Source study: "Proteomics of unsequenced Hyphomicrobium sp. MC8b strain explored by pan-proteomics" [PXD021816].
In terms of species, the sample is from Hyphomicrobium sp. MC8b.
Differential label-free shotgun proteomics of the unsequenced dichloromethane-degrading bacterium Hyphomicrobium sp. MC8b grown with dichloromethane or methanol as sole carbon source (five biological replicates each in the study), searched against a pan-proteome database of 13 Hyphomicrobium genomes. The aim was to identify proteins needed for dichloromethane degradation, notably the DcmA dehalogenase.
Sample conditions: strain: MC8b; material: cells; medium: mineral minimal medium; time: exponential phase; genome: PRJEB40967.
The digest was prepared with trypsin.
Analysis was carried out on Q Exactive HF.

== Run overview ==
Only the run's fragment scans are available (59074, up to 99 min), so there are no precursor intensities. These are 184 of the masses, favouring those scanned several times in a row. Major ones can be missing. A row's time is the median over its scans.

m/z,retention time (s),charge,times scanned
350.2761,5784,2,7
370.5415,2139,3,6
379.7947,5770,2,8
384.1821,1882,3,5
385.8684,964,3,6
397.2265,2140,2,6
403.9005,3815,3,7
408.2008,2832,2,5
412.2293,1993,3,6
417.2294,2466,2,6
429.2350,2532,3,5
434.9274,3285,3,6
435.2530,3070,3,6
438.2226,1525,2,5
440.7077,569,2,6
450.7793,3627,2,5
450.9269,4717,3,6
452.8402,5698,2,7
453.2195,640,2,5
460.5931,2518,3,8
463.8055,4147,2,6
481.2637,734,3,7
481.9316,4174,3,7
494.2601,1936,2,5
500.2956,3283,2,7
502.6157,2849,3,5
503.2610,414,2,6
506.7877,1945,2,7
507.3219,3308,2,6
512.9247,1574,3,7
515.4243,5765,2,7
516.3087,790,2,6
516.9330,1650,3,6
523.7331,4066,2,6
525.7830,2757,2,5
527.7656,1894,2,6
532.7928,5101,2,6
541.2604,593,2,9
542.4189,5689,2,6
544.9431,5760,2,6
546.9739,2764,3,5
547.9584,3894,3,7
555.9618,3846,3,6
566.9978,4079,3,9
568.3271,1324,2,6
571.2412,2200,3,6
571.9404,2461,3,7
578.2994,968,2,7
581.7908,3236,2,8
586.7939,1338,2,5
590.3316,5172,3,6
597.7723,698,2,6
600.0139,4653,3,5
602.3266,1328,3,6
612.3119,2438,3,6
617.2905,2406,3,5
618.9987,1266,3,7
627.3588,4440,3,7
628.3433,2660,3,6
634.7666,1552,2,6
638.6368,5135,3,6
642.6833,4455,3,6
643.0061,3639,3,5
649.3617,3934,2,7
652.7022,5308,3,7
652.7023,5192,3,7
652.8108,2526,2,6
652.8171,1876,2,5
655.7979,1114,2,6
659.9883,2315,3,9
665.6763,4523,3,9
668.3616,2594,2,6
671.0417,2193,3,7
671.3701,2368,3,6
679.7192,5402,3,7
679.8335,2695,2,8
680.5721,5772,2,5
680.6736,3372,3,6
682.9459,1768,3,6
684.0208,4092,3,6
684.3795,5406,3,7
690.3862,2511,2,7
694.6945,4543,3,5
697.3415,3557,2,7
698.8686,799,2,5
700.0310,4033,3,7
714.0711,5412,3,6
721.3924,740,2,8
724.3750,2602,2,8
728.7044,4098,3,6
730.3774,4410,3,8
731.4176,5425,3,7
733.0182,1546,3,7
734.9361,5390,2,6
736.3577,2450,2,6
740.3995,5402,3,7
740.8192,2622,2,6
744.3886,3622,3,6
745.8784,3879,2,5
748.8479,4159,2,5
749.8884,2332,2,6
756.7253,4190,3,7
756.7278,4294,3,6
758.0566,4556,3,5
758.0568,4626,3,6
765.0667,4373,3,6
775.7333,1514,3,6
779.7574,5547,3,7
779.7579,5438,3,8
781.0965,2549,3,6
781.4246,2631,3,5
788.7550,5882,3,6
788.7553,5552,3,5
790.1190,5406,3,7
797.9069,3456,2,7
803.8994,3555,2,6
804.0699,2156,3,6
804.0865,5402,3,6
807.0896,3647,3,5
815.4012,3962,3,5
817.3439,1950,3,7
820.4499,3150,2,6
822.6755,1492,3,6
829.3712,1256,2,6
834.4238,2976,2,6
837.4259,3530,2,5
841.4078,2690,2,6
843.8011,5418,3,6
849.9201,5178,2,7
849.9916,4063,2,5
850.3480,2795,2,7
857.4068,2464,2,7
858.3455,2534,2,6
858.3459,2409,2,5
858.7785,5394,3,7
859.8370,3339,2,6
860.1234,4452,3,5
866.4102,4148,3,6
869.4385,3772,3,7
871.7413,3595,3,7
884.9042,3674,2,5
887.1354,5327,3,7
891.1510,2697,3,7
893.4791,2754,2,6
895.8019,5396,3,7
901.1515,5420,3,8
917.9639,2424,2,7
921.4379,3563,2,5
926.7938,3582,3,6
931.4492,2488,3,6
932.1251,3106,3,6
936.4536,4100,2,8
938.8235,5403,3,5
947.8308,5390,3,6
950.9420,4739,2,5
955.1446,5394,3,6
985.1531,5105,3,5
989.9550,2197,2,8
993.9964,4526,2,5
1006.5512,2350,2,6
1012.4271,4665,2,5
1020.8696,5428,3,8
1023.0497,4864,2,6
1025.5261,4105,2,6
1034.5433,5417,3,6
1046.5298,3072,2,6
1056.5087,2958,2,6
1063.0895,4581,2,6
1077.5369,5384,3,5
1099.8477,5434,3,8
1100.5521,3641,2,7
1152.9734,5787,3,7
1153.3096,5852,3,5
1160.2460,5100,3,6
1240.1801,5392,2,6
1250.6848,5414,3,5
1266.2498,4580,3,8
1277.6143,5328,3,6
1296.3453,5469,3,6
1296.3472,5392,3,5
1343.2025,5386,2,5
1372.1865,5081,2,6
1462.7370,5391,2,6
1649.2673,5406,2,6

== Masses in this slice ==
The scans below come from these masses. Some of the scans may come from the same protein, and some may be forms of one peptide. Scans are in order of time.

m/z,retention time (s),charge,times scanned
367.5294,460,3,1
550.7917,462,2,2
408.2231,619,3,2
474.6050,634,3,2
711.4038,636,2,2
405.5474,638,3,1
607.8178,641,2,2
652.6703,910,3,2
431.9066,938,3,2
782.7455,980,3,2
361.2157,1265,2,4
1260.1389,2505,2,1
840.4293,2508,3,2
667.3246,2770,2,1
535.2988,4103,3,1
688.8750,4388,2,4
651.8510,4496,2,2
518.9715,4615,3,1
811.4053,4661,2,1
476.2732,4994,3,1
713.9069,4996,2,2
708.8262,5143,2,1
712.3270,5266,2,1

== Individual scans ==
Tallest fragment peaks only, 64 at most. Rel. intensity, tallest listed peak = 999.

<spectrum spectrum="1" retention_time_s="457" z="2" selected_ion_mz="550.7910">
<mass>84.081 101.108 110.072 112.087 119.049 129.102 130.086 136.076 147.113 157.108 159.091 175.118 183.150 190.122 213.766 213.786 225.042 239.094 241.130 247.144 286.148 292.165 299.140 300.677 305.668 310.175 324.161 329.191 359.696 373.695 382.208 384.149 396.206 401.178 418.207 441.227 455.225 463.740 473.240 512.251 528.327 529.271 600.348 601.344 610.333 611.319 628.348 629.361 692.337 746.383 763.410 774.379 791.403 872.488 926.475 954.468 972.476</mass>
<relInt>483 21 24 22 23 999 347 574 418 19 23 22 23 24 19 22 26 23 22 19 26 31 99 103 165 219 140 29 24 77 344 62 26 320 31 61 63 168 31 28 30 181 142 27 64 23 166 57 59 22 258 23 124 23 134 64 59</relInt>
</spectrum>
Plausible peptides:
#1 REDKVYYK: very high, 99%
Source protein: a variant or close relative of Large ribosomal subunit protein uL13 (rplM, A0A1I7ND39, Hyphomicrobium facile)
Identified fragments:
129.10,y1-H2O
136.08,immonium Y
84.08,immonium K-NH3
147.11,y1
130.09,y1-NH3
401.18,b3
763.41,a6
310.18,y2
529.27,b4
628.35,b5
305.67,b5-H2O 2+
600.35,a5
926.48,a7
791.40,b6
954.47,b7
610.33,b5-H2O
455.23,y3-H2O
384.15,b3-NH3
473.24,y3
292.17,y2-H2O
512.25,b4-NH3
396.21,b6 2+
286.15,b2
611.32,b5-NH3
774.38,b6-NH3
112.09,immonium R-NH3
101.11,immonium K

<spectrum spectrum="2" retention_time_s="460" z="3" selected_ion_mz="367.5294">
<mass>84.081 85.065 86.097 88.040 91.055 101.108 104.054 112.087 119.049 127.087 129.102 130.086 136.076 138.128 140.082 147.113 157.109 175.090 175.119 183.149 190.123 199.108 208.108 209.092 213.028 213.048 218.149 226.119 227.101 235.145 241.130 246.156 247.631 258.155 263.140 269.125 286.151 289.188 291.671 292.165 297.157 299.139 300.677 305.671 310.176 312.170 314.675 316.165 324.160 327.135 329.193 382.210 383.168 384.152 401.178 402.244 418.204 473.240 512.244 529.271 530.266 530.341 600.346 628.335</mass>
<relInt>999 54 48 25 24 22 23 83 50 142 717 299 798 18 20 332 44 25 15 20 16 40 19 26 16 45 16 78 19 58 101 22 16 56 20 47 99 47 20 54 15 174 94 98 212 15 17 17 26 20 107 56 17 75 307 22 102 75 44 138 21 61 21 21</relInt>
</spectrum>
Same neutral mass as scan 1, in a different charge state and at about the same time. Shared peaks include scan 1's b2, b3, b4, b5, y1, y2 and y3.
Plausible peptides:
#1 REDKVYYK: very high, 99%
Source protein: a variant or close relative of Large ribosomal subunit protein uL13 (rplM, A0A1I7ND39, Hyphomicrobium facile)
Identified fragments:
84.08,immonium K-NH3
136.08,immonium Y
129.10,y1-H2O
147.11,y1
401.18,b3
130.09,y1-NH3
310.18,y2
299.14,YY-CO internal
529.27,b4
286.15,b2
305.67,b5-H2O 2+
112.09,immonium R-NH3
384.15,b3-NH3
473.24,y3
235.15,VY-CO internal
258.16,a2
292.17,y2-H2O
269.13,b2-NH3
512.24,b4-NH3
88.04,immonium D
101.11,immonium K
628.34,b5
600.35,a5
327.14,YY internal
263.14,VY internal
383.17,b3-H2O
314.68,b5 2+

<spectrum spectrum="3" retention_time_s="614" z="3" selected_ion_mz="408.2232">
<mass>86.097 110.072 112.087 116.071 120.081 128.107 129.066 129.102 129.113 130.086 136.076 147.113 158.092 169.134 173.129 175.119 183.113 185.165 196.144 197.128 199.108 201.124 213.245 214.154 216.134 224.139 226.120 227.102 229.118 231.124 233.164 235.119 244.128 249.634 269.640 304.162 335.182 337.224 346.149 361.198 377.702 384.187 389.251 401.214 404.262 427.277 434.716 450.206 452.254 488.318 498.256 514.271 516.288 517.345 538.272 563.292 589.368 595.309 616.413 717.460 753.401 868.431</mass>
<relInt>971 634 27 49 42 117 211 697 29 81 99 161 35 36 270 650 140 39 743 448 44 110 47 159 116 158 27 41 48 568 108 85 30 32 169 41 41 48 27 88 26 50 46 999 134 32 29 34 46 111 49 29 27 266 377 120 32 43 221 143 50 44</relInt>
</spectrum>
Plausible peptides:
#1 QILDSKHPER: very high, 99%
Source protein: Large ribosomal subunit protein uL13 (rplM, A0A1I7ND39, Hyphomicrobium facile)
Identified fragments:
401.21,y3
86.10,immonium L/I
175.12,y1
110.07,immonium H
538.27,y4
269.64,y4 2+
214.15,a2
224.14,b2-H2O
216.13,SK internal
201.12,LD-CO internal
235.12,HP internal
753.40,y6
384.19,y3-NH3
229.12,LD internal
337.22,b3-H2O
452.25,b4-H2O
868.43,y7
199.11,PE-CO internal
304.16,y2
227.10,PE internal
158.09,y1-NH3
129.11,immonium R
434.72,y7 2+
112.09,immonium R-NH3

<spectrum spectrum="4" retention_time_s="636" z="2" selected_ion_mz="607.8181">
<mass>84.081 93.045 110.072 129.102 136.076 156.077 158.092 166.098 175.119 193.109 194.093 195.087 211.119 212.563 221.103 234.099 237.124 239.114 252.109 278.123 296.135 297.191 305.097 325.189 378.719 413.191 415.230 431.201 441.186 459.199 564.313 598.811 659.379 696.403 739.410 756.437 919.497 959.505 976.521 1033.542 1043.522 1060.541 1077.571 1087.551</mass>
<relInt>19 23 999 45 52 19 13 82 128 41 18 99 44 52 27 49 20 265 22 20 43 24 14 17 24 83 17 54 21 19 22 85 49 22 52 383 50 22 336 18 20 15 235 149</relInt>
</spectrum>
Plausible peptides:
#1 HTGYPGGIKER: very high, 99%
Source protein: Large ribosomal subunit protein uL13 (rplM, A0A1I7ND39, Hyphomicrobium facile)
Identified fragments:
110.07,immonium H
756.44,y7
976.52,y9
239.11,b2
1077.57,y10
175.12,y1
598.81,precursor-H2O 2+
431.20,a4
136.08,immonium Y
739.41,y7-NH3
919.50,y8
659.38,y6
211.12,a2
296.14,b3
221.10,b2-H2O
378.72,y7 2+
441.19,b4-H2O
278.12,b3-H2O
84.08,immonium K-NH3
459.20,b4
415.23,y3-NH3
325.19,PGGI internal
1060.54,y10-NH3
158.09,y1-NH3

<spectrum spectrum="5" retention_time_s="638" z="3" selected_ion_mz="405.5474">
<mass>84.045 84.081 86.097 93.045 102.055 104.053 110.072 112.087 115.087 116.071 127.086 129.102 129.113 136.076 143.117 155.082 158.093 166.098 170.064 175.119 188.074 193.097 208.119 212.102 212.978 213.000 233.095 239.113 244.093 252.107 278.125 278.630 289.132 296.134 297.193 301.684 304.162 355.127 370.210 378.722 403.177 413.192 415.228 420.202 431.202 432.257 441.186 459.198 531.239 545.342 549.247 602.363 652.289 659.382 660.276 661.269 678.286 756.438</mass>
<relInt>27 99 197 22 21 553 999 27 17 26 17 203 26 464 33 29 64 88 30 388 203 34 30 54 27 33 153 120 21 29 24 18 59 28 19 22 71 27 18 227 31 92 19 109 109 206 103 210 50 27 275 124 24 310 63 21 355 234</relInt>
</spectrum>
The same neutral mass as scan 4, in a different charge state and at about the same time. Shared peaks include that scan's b2, b3, b4, y1, y6, y7 and y7 2+.
Plausible peptides:
#1 HTGYPGGIKER: very high, 99%
Source protein: Large ribosomal subunit protein uL13 (rplM, A0A1I7ND39, Hyphomicrobium facile)
Identified fragments:
110.07,immonium H
136.08,immonium Y
175.12,y1
659.38,y6
756.44,y7
378.72,y7 2+
459.20,b4
432.26,y3
86.10,immonium L/I
602.36,y5
239.11,b2
431.20,a4
441.19,b4-H2O
84.08,immonium K-NH3
304.16,y2
158.09,y1-NH3
212.10,PGG internal
208.12,y3-NH3 2+
155.08,PG internal
296.13,b3
545.34,y4
112.09,immonium R-NH3
84.05,immonium E-H2O
129.11,immonium R
652.29,b7-H2O
278.13,b3-H2O
301.68,y5 2+
102.06,immonium E
415.23,y3-NH3
370.21,y7-NH3 2+
278.63,b5 2+
127.09,PG-CO internal

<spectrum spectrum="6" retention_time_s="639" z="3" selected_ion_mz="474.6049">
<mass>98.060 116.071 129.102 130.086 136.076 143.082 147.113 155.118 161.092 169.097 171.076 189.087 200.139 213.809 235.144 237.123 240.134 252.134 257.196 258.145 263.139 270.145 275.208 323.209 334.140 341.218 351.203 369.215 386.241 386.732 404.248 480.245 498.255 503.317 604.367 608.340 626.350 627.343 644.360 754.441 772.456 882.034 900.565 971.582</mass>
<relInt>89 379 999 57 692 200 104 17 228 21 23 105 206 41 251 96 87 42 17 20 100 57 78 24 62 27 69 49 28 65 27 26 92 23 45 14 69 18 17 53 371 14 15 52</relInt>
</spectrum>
Plausible peptides:
#1 STYVAKPATVEKK: very high, 99%
Source protein: Large ribosomal subunit protein uL13 (rplM, A0A1I7ND39, Hyphomicrobium facile)
Identified fragments:
129.10,y1-H2O
136.08,immonium Y
772.46,y7
235.14,YV-CO internal
161.09,a2
200.14,AK internal
189.09,b2
147.11,y1
263.14,YV internal
498.26,PATVE internal
240.13,EK-H2O internal
275.21,y2
626.35,PATVEK internal
386.73,y7 2+
334.14,b3-H2O
130.09,y1-NH3
270.15,PAT internal
754.44,y7-H2O
971.58,y9
369.22,PATV internal
604.37,y5
252.13,PAT-H2O internal
386.24,y3-H2O
404.25,y3
171.08,b2-H2O
503.32,y4
169.10,PA internal
258.15,EK internal
257.20,y2-H2O

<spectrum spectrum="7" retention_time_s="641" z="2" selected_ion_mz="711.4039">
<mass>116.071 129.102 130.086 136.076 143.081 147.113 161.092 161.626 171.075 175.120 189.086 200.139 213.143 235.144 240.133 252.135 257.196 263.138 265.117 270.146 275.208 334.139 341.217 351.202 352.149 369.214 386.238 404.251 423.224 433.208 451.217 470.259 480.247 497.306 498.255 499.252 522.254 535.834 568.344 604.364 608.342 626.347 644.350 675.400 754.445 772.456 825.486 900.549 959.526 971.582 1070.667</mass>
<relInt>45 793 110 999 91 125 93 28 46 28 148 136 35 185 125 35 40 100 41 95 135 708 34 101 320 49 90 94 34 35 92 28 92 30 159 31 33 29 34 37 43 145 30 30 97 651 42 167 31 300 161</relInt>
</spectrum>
Same neutral mass as scan 6, at another charge and at about the same time. The peaks in common include that scan's b2, y1, y2, y3, y5, y7 and y9.
Plausible peptides:
#1 STYVAKPATVEKK: very high, 99%
Source protein: Large ribosomal subunit protein uL13 (rplM, A0A1I7ND39, Hyphomicrobium facile)
Identified fragments:
136.08,immonium Y
129.10,y1-H2O
334.14,b3-H2O
772.46,y7
352.15,b3
971.58,y9
235.14,YV-CO internal
900.55,y8
498.26,PATVE internal
189.09,b2
626.35,PATVEK internal
200.14,AK internal
275.21,y2
147.11,y1
130.09,y1-NH3
263.14,YV internal
754.45,y7-H2O
270.15,PAT internal
404.25,y3
161.09,a2
451.22,b4
386.24,y3-H2O
369.21,PATV internal
171.08,b2-H2O
265.12,TY internal
257.20,y2-H2O
604.36,y5
433.21,b4-H2O
252.14,PAT-H2O internal
423.22,a4
522.25,b5
675.40,y6
535.83,y10 2+

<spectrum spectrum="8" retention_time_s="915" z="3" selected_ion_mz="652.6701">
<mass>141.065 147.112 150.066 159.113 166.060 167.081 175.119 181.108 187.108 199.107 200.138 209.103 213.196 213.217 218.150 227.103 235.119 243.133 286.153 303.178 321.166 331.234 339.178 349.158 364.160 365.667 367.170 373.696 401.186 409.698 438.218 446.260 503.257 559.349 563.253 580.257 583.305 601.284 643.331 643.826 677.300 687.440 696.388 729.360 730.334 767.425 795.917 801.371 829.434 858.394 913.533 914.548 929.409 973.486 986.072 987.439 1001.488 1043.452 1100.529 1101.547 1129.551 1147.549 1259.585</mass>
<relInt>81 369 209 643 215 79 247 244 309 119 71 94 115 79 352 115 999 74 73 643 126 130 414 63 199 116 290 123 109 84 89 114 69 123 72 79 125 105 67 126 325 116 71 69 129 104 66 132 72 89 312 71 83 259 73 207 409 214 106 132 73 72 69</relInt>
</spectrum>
Plausible peptides: unidentified

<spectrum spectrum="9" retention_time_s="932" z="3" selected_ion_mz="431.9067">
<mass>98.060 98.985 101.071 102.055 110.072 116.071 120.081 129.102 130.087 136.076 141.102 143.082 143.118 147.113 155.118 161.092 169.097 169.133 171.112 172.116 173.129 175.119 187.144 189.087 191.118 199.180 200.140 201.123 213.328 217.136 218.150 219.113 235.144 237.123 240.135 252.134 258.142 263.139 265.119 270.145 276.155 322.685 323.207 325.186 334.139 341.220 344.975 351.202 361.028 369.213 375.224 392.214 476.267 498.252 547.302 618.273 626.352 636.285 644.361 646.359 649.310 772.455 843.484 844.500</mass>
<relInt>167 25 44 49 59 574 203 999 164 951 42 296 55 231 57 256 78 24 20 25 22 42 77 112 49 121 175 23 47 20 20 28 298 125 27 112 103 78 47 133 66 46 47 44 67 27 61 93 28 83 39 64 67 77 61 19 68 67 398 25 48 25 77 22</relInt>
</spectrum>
Compared with scan 6, this peptide measures about 128.09 Da lighter. Shared peaks include scan 6's b2 and y1. Moved by the same mass, divided by the ion's charge: that scan's y3 to 276.16 (y2 here), y4 to 375.22 (y3 here), y5 to 476.27 (y4 here), y7 to 644.36 (y6 here), y7 2+ to 322.69 (y6 2+ here).
Plausible peptides:
#1 STYVAKPATVEK: very high, 99%
Source protein: Large ribosomal subunit protein uL13 (rplM, A0A1I7ND39, Hyphomicrobium facile)
Identified fragments:
129.10,y1-H2O
136.08,immonium Y
644.36,y6
161.09,a2
147.11,y1
130.09,y1-NH3
270.15,PAT internal
252.13,PAT-H2O internal
189.09,b2
258.14,y2-H2O
369.21,y10 3+
498.25,PATVE internal
626.35,y6-H2O
476.27,y4
334.14,b3-H2O
276.16,y2
102.06,immonium E
322.69,y6 2+
375.22,y3
772.46,y7

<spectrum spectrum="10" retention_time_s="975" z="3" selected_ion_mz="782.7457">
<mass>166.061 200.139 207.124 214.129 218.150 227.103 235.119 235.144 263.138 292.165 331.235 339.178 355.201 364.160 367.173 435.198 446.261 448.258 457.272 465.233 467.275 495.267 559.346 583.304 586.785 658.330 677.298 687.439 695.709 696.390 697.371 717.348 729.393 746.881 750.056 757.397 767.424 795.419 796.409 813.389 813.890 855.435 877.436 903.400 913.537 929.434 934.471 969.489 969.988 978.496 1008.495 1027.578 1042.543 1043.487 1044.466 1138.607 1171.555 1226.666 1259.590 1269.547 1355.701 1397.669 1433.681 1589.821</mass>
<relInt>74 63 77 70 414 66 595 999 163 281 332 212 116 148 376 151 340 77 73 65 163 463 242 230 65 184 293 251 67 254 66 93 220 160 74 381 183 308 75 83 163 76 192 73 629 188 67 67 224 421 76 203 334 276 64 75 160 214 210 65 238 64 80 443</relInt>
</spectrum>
Plausible peptides: no confident match

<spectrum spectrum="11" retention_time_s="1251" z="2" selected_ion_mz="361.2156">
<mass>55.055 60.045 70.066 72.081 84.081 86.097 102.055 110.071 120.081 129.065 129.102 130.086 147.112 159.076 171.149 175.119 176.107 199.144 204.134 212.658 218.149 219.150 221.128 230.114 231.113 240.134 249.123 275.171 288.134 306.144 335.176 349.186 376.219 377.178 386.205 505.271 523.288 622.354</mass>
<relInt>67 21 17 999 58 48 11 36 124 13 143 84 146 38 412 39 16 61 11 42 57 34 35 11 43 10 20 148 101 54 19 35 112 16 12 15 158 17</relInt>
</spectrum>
Plausible peptides:
#1 VVFTGAK: very high, 99%
Source protein: Large ribosomal subunit protein uL13 (rplM, A0A1I7ND39, Hyphomicrobium facile)
Identified fragments:
72.08,immonium V
171.15,a2
523.29,y5
275.17,y3
147.11,y1
129.10,y1-H2O
120.08,immonium F
376.22,y4
288.13,FTG-H2O internal
130.09,y1-NH3
199.14,b2
84.08,immonium K-NH3
218.15,y2
306.14,FTG internal
231.11,FT-H2O internal
159.08,TG internal
221.13,FT-CO internal
249.12,FT internal
622.35,y6
377.18,FTGA internal
505.27,y5-H2O
129.07,GA internal
230.11,TGA internal

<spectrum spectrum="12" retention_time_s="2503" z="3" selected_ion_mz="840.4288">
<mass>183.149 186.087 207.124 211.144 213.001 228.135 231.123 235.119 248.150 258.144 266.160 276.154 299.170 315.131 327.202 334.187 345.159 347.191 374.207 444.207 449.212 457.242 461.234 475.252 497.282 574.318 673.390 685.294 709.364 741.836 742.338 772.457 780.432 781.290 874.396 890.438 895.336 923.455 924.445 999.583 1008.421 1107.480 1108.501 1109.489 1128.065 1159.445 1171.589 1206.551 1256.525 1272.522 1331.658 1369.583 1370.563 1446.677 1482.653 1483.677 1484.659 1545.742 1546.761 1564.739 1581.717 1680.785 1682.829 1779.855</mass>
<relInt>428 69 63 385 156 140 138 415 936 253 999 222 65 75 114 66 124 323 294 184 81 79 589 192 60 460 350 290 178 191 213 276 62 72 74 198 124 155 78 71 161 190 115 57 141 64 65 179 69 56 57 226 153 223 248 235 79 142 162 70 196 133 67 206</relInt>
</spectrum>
Plausible peptides:
#1 HKPIYTPHVDC[Carbamidomethyl]GDNIVVINAEK: very high, 99%
Source protein: Large ribosomal subunit protein uL13 (rplM, A0A1I7ND39, Hyphomicrobium facile)
Identified fragments:
266.16,b2
248.15,b2-H2O
461.23,y4
574.32,y5
183.15,PI-CO internal
235.12,PH internal
211.14,PI internal
673.39,y6
347.19,y3
374.21,PIY internal
772.46,y7
258.14,y2-H2O
1446.68,y13
276.15,y2
1779.86,y16
890.44,y16 2+
475.25,PIYT internal
444.21,y4-NH3
709.36,PIYTPH internal
1545.74,y14
228.14,NI internal
231.12,y4 2+
327.20,NIV internal
449.21,PHVD internal
315.13,NAE internal
999.58,y9
186.09,NA internal
1682.83,y15
334.19,PHV internal
299.17,INA internal
1171.59,b10-NH3
207.12,PH-CO internal
1331.66,y12

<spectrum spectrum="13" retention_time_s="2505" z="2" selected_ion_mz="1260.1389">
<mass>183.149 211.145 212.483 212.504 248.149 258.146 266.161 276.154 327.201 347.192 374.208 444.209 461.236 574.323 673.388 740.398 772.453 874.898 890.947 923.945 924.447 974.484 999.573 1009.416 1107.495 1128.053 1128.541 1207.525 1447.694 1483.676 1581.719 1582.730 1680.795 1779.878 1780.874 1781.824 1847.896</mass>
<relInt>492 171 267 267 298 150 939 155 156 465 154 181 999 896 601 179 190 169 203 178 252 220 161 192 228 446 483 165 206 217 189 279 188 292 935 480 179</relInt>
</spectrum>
The same neutral mass as scan 12, in a different charge state and at about the same time. Recurring here: that scan's y2, y3, y4, y5, y6, y7, y9 and y16.
Plausible peptides:
#1 HKPIYTPHVDC[Carbamidomethyl]GDNIVVINAEK: high, 90%
Source protein: Large ribosomal subunit protein uL13 (rplM, A0A1I7ND39, Hyphomicrobium facile)
Identified fragments:
461.24,y4
266.16,b2
574.32,y5
673.39,y6
183.15,PI-CO internal
347.19,y3
248.15,b2-H2O
1779.88,y16
924.45,b16 2+ 13C
772.45,y7
444.21,y4-NH3
740.40,b6
923.95,b16 2+
211.15,PI internal
999.57,y9
327.20,NIV internal
276.15,y2
374.21,PIY internal
258.15,y2-H2O

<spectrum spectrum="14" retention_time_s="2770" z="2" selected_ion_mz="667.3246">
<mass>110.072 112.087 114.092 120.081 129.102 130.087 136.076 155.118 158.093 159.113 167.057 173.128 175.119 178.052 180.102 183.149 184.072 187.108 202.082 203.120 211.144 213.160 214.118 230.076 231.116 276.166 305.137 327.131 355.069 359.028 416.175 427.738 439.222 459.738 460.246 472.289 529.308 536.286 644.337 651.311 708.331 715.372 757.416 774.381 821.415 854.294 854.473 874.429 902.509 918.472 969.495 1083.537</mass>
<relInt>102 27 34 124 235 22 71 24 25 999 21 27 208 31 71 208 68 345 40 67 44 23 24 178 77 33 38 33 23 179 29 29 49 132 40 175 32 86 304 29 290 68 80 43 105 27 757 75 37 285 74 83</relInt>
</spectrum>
Plausible peptides:
#1 SVNDPLGDM[Oxidation]LTR: very high, 99%
Source protein: Small ribosomal subunit protein uS8 (rpsH, N0BDH1, Hyphomicrobium denitrificans)
Identified fragments:
159.11,a2
854.47,y8-CH4SO
187.11,b2
644.34,y6-CH4SO
708.33,y6
918.47,y8
175.12,y1
183.15,PL-CO internal
230.08,ND internal
472.29,y4-CH4SO
459.74,y8 2+
821.42,y7
536.29,y4
1083.54,y10-CH4SO
757.42,y7-CH4SO
969.50,y9-CH4SO
211.14,PL internal
202.08,ND-CO internal
327.13,NDP internal
276.17,y2
427.74,y8-CH4SO 2+
416.18,b4
651.31,y5
112.09,immonium R-NH3
158.09,y1-NH3
214.12,VN internal

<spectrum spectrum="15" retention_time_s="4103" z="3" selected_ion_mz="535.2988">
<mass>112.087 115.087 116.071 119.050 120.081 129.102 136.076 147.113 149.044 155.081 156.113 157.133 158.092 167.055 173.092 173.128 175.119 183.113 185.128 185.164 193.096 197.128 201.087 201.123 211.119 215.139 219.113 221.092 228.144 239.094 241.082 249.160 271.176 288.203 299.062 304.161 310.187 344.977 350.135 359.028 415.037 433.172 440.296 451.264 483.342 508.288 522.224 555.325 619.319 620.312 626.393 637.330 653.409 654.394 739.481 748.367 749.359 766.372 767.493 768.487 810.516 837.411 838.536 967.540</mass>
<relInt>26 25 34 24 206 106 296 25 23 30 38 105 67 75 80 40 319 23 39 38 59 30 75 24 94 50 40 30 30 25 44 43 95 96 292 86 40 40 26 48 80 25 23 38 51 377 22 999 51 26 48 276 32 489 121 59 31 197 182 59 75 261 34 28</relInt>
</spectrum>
Plausible peptides:
#1 ARVLDVLAEEGYIR: very high, 99%
Source protein: Small ribosomal subunit protein uS8 (rpsH, N0BDH1, Hyphomicrobium denitrificans)
Identified fragments:
555.33,b5
654.39,b6
508.29,y4
175.12,y1
136.08,immonium Y
637.33,y5
837.41,y7
766.37,y6
157.13,LA-CO internal
288.20,y2
271.18,y2-NH3
211.12,b2-NH3
173.09,AE-CO internal
201.09,AE internal
158.09,y1-NH3
748.37,y6-H2O
193.10,GY-CO internal
619.32,y5-H2O
310.19,b3-NH3
185.13,LA internal
451.26,y3
228.14,b2
221.09,GY internal
350.14,EGY internal
112.09,immonium R-NH3
440.30,b4

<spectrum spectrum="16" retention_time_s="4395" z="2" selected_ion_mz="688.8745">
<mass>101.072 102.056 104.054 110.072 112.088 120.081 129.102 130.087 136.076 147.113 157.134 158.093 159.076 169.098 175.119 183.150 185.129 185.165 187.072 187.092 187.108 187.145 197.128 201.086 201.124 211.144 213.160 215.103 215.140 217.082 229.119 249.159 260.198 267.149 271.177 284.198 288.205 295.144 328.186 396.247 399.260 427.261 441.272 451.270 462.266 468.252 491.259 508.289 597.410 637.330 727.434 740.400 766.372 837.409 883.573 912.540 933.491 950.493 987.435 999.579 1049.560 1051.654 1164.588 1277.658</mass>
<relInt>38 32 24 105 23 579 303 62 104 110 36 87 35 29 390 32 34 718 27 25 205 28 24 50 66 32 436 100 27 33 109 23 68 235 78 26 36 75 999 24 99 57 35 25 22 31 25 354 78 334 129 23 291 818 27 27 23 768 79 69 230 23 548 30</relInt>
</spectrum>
Against scan 15, this peptide measures about 227.14 Da lighter. The peaks in common include scan 15's y1, y2, y3, y4, y5, y6 and y7. Shifted by that mass: that scan's b4 to 213.16 (b2 here), b5 to 328.19 (b3 here).
Plausible peptides:
#1 VLDVLAEEGYIR: very high, 99%
Source protein: Small ribosomal subunit protein uS8 (rpsH, N0BDH1, Hyphomicrobium denitrificans)
Identified fragments:
328.19,b3
837.41,y7
950.49,y8
185.17,a2
1164.59,y10
213.16,b2
175.12,y1
508.29,y4
637.33,y5
766.37,y6
1049.56,y9
187.11,DV-CO internal
229.12,LD internal
136.08,immonium Y
215.10,DV internal
158.09,y1-NH3
271.18,y2-NH3
201.12,LD-CO internal
201.09,AE internal
157.13,LA-CO internal
288.21,y2
159.08,EG-CO internal
441.27,LDVL internal
185.13,LA internal
102.06,immonium E
187.07,EG internal
284.20,VLA internal
491.26,y4-NH3
451.27,y3
112.09,immonium R-NH3

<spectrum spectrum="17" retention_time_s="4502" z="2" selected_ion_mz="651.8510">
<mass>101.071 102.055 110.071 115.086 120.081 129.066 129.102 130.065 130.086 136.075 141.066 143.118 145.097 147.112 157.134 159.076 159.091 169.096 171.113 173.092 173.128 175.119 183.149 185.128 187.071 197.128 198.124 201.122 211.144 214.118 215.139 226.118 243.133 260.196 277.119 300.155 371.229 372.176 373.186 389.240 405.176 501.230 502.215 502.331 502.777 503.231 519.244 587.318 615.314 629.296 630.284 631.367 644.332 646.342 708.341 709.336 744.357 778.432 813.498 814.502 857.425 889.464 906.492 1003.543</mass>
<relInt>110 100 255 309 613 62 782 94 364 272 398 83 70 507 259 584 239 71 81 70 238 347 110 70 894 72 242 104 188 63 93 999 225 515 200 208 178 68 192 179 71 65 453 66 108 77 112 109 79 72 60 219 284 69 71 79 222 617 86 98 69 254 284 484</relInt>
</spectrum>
Plausible peptides:
#1 GEIPQFEIELK: moderate, 65%
#2 GELPQFEIELK: very low, 30%
Source protein: Small ribosomal subunit protein uS8 (rpsH, N0BDH1, Hyphomicrobium denitrificans)
Identified fragments for the leading candidate:
226.12,PQ internal
187.07,b2
129.10,y1-H2O
778.43,y6
120.08,immonium F
159.08,a2
260.20,y2
147.11,y1
1003.54,y8
130.09,y1-NH3
906.49,y7
889.46,y7-NH3
198.12,PQ-CO internal
243.13,EI internal
744.36,PQFEIE internal
631.37,y5
300.16,b3
277.12,FE internal
373.19,PQF internal
211.14,IP internal
389.24,y3
371.23,y3-H2O
519.24,FEIE internal
101.07,immonium Q
183.15,IP-CO internal
102.06,immonium E
215.14,EI-CO internal
615.31,PQFEI internal
405.18,QFE internal
372.18,EIE internal

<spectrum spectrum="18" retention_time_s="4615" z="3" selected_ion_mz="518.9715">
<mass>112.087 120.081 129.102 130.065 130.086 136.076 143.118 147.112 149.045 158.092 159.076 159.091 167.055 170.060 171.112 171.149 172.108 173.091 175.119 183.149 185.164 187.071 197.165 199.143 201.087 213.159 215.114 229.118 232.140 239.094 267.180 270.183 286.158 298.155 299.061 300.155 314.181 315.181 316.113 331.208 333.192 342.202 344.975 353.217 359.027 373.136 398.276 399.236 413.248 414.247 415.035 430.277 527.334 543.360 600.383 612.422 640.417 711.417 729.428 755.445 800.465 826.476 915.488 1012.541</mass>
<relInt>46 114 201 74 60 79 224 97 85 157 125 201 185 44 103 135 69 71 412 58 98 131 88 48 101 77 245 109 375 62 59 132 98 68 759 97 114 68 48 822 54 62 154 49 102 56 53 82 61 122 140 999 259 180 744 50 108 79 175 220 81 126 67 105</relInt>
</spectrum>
Plausible peptides:
#1 KWVLIDAEGLVVGR: very high, 99%
Source protein: Large ribosomal subunit protein uL13 (rplM, A0A1I7ND39, Hyphomicrobium facile)
Identified fragments:
430.28,y4
331.21,y3
600.38,y6
175.12,y1
232.14,y2
527.33,b4
215.11,y2-NH3
143.12,GL-CO internal
755.45,b6
159.09,immonium W
543.36,y5
729.43,y7
158.09,b2 2+
171.15,VV-CO internal
270.18,GLV internal
187.07,DA internal
826.48,b7
159.08,DA-CO internal
414.25,b3
314.18,y3-NH3
229.12,ID internal
640.42,b5
1012.54,b9
171.11,GL internal
201.09,AE internal
185.16,VL-CO internal
300.16,IDA internal
399.24,WVL internal
800.47,y8
711.42,y7-H2O
213.16,VL internal
173.09,AE-CO internal
315.18,b2
298.16,b2-NH3
915.49,y9
342.20,LID internal
413.25,y4-NH3
373.14,DAEG internal
612.42,a5
199.14,VV internal
316.11,DAE internal
112.09,immonium R-NH3

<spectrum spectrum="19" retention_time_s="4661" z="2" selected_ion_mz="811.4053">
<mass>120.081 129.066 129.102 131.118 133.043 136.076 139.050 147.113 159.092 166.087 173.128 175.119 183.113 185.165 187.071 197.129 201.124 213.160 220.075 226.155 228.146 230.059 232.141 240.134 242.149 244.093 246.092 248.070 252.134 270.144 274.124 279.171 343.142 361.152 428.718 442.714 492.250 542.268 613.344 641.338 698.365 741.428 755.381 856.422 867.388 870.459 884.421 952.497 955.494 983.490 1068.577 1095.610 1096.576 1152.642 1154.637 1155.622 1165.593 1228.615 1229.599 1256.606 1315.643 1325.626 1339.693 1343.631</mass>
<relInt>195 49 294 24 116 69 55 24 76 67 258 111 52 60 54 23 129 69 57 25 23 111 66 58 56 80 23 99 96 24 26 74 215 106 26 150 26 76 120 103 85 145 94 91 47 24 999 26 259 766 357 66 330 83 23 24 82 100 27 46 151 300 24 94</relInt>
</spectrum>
Plausible peptides:
#1 AREANVGGEVIC[Carbamidomethyl]SIF: very high, 99%
Source protein: Small ribosomal subunit protein uS8 (rpsH, N0BDH1, Hyphomicrobium denitrificans)
Identified fragments:
884.42,b9
983.49,b10
1068.58,a11
1096.58,b11
1325.63,b13-H2O
955.49,a10
173.13,SI-CO internal
343.14,IC[Carbamidomethyl]S-H2O internal
120.08,immonium F
1315.64,a13
442.71,b9 2+
201.12,SI internal
613.34,a6
133.04,immonium C(cam)
230.06,C[Carbamidomethyl]S-H2O internal
361.15,IC[Carbamidomethyl]S internal
641.34,b6
1228.62,a12
248.07,C[Carbamidomethyl]S internal
755.38,b8
1343.63,b13
698.37,b7
244.09,GGE internal
542.27,b5
279.17,y2
213.16,VI internal
166.09,y1
185.17,VI-CO internal
220.08,C[Carbamidomethyl]S-CO internal
187.07,GE internal
183.11,SI-H2O internal
1256.61,b12
492.25,b10 2+
274.12,IC[Carbamidomethyl] internal
228.15,b2

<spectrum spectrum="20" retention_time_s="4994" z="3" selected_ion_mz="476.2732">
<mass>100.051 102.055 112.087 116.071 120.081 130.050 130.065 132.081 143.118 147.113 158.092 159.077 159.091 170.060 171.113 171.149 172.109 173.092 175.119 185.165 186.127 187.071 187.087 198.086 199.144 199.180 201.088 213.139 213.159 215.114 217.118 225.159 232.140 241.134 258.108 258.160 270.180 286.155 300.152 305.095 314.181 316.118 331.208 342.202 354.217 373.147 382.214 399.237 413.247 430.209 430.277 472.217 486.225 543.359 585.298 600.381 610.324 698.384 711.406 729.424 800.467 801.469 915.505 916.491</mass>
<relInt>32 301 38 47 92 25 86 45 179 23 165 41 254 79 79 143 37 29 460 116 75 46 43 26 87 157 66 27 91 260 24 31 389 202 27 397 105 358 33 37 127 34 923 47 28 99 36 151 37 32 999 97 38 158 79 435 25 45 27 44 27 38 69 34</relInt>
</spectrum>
Compared with scan 18, this peptide measures about 128.09 Da lighter. Recurring here: that scan's y1, y2, y3, y4, y5, y6, y7 and y8. Shifted by that mass: that scan's b3 to 286.16 (b2 here), b4 to 399.24 (b3 here), b7 to 698.38 (b6 here).
Plausible peptides:
#1 WVLIDAEGLVVGR: very high, 99%
Source protein: Large ribosomal subunit protein uL13 (rplM, A0A1I7ND39, Hyphomicrobium facile)
Identified fragments:
430.28,y4
331.21,y3
175.12,y1
600.38,y6
258.16,a2
232.14,y2
286.16,b2
102.06,immonium E
215.11,y2-NH3
159.09,immonium W
143.12,GL-CO internal
158.09,y1-NH3
543.36,y5
399.24,b3
171.15,VV-CO internal
314.18,y3-NH3
185.17,VL-CO internal
270.18,GLV internal
213.16,VL internal
199.14,VV internal
171.11,GL internal
201.09,AE internal
342.20,LID internal
187.07,DA internal
698.38,b6
729.42,y7
159.08,DA-CO internal
112.09,immonium R-NH3
413.25,y4-NH3
300.15,IDA internal
173.09,AE-CO internal
800.47,y8
258.11,AEG internal

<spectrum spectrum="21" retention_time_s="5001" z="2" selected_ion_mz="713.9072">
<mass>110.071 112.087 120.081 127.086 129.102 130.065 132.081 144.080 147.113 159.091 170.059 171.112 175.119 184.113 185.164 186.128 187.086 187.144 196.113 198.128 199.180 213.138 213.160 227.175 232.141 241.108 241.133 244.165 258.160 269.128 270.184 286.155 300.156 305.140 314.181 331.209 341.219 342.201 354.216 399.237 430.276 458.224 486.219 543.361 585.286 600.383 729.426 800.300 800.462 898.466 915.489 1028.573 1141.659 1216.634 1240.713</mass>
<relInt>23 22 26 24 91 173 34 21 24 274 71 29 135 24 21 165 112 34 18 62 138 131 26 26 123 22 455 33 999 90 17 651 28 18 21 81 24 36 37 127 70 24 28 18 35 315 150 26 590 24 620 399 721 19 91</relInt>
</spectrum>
Same neutral mass as scan 20, at another charge and at about the same time. Shared peaks include scan 20's y1, y2, y3, y4, y5, y6, y7 and y8.
Plausible peptides:
#1 WVLIDAEGLVVGR: very high, 99%
Source protein: Large ribosomal subunit protein uL13 (rplM, A0A1I7ND39, Hyphomicrobium facile)
Identified fragments:
258.16,a2
1141.66,y11
286.16,b2
915.49,y9
800.46,y8
1028.57,y10
600.38,y6
159.09,immonium W
729.43,y7
199.18,LI-CO internal
175.12,y1
399.24,b3
232.14,y2
331.21,y3
430.28,y4
342.20,LID internal
171.11,GL internal
300.16,IDA internal
227.18,LI internal
213.16,VL internal
898.47,y9-NH3
112.09,immonium R-NH3
314.18,y3-NH3
185.16,VL-CO internal
543.36,y5

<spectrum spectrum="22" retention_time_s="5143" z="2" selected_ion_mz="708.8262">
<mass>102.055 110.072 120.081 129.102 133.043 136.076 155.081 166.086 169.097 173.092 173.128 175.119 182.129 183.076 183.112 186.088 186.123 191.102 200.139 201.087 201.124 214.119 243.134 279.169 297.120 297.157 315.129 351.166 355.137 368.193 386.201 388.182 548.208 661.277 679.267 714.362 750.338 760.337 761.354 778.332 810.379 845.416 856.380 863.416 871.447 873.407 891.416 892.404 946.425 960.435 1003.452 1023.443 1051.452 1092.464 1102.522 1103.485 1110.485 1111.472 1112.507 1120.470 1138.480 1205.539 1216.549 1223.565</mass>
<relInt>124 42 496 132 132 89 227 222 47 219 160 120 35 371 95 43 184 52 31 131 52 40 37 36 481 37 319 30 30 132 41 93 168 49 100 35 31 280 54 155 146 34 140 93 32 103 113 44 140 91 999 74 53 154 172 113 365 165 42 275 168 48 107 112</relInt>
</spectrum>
Against scan 19, the neutral mass is about 205.16 Da lighter. Recurring here: that scan's y1 and y2. Moved by the same mass: scan 19's b9 to 679.27 (b7 here), b10 to 778.33 (b8 here), b11 to 891.42 (b9 here), b12 to 1051.45 (b10 here), b13 to 1138.48 (b11 here).
Plausible peptides:
#1 EANVGGEVIC[Carbamidomethyl]SIF, carrying a sodium ion in place of a proton (+21.982 Da) at an undetermined site: high, 90%
Source protein: Small ribosomal subunit protein uS8 (rpsH, N0BDH1, Hyphomicrobium denitrificans)
Identified fragments:
1003.45,y9
120.08,immonium F
297.12,b3-H2O
183.08,b2-H2O
1110.49,a11
315.13,b3
1120.47,b11-H2O
166.09,y1
173.09,a2
186.12,NV-CO internal
1102.52,y10
1138.48,b11
173.13,SI-CO internal
778.33,b8
946.43,y8
133.04,immonium C(cam)
201.09,b2
102.06,a1
891.42,b9
1216.55,y11
873.41,b9-H2O
679.27,b7
183.11,SI-H2O internal
863.42,a9
1051.45,b10
201.12,SI internal
186.09,AN internal
214.12,NV internal
279.17,y2
750.34,a8

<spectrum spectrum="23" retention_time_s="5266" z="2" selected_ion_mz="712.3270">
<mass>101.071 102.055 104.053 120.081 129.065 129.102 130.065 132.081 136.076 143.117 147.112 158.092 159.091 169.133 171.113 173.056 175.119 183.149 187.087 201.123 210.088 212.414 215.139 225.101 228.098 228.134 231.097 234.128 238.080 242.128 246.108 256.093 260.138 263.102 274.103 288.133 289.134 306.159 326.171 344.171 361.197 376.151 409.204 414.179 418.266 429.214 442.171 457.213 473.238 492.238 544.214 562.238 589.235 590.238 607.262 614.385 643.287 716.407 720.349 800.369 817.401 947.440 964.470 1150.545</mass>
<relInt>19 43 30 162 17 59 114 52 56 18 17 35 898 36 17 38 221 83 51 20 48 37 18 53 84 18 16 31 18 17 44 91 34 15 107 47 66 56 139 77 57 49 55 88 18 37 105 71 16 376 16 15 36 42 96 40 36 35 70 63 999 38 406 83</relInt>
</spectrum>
Plausible peptides:
#1 DGTWFPIDMWR: very high, 99%
Identified fragments:
159.09,immonium W
964.47,y7
492.24,y3
175.12,y1
120.08,immonium F
326.17,PID internal
274.10,b3
442.17,b4-H2O
256.09,b3-H2O
1150.55,y8
344.17,y2-NH3
457.21,PIDM internal
720.35,y5
800.37,y6-NH3
361.20,y2
409.20,y6 2+
288.13,TW internal
246.11,a3
590.24,y4-NH3
947.44,y7-NH3
173.06,b2
643.29,PIDMW internal
589.24,b5-H2O
158.09,y1-NH3
260.14,TW-CO internal
104.05,immonium M
473.24,FPID internal

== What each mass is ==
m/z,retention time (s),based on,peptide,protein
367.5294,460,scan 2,REDKVYYK,a variant or close relative of rplM
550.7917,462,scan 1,REDKVYYK,a variant or close relative of rplM
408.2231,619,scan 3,QILDSKHPER,rplM
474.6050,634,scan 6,STYVAKPATVEKK,rplM
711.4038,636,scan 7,STYVAKPATVEKK,rplM
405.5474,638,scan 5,HTGYPGGIKER,rplM
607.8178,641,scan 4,HTGYPGGIKER,rplM
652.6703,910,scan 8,no label,-
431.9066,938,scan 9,STYVAKPATVEK,rplM
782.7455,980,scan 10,no label,-
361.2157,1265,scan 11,VVFTGAK,rplM
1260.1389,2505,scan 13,HKPIYTPHVDC[Carbamidomethyl]GDNIVVINAEK,rplM
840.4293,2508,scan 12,HKPIYTPHVDC[Carbamidomethyl]GDNIVVINAEK,rplM
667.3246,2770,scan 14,SVNDPLGDM[Oxidation]LTR,rpsH
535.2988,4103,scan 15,ARVLDVLAEEGYIR,rpsH
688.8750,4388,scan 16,VLDVLAEEGYIR,rpsH
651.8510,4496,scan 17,GEIPQFEIELK (I or L uncertain),rpsH
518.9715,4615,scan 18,KWVLIDAEGLVVGR,rplM
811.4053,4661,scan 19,AREANVGGEVIC[Carbamidomethyl]SIF,rpsH
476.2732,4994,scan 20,WVLIDAEGLVVGR,rplM
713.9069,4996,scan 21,WVLIDAEGLVVGR,rplM
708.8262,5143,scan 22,"EANVGGEVIC[Carbamidomethyl]SIF and a sodium ion in place of a proton (+21.982 Da), position not fixed by the fragments",rpsH
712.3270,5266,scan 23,DGTWFPIDMWR,-

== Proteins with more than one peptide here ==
- Scans 1, 2, 3, 4, 5, 6, 7, 9, 11, 12, 13, 18, 20 and 21: 9 peptides of Large ribosomal subunit protein uL13 (rplM, A0A1I7ND39, Hyphomicrobium facile) or of its close relatives.
- Scans 14, 15, 16, 17, 19 and 22: 6 peptides of Small ribosomal subunit protein uS8 (rpsH, N0BDH1, Hyphomicrobium denitrificans). These scans cover residues 2-13, 34-47, 56-66 and 118-132 of its 132 residues.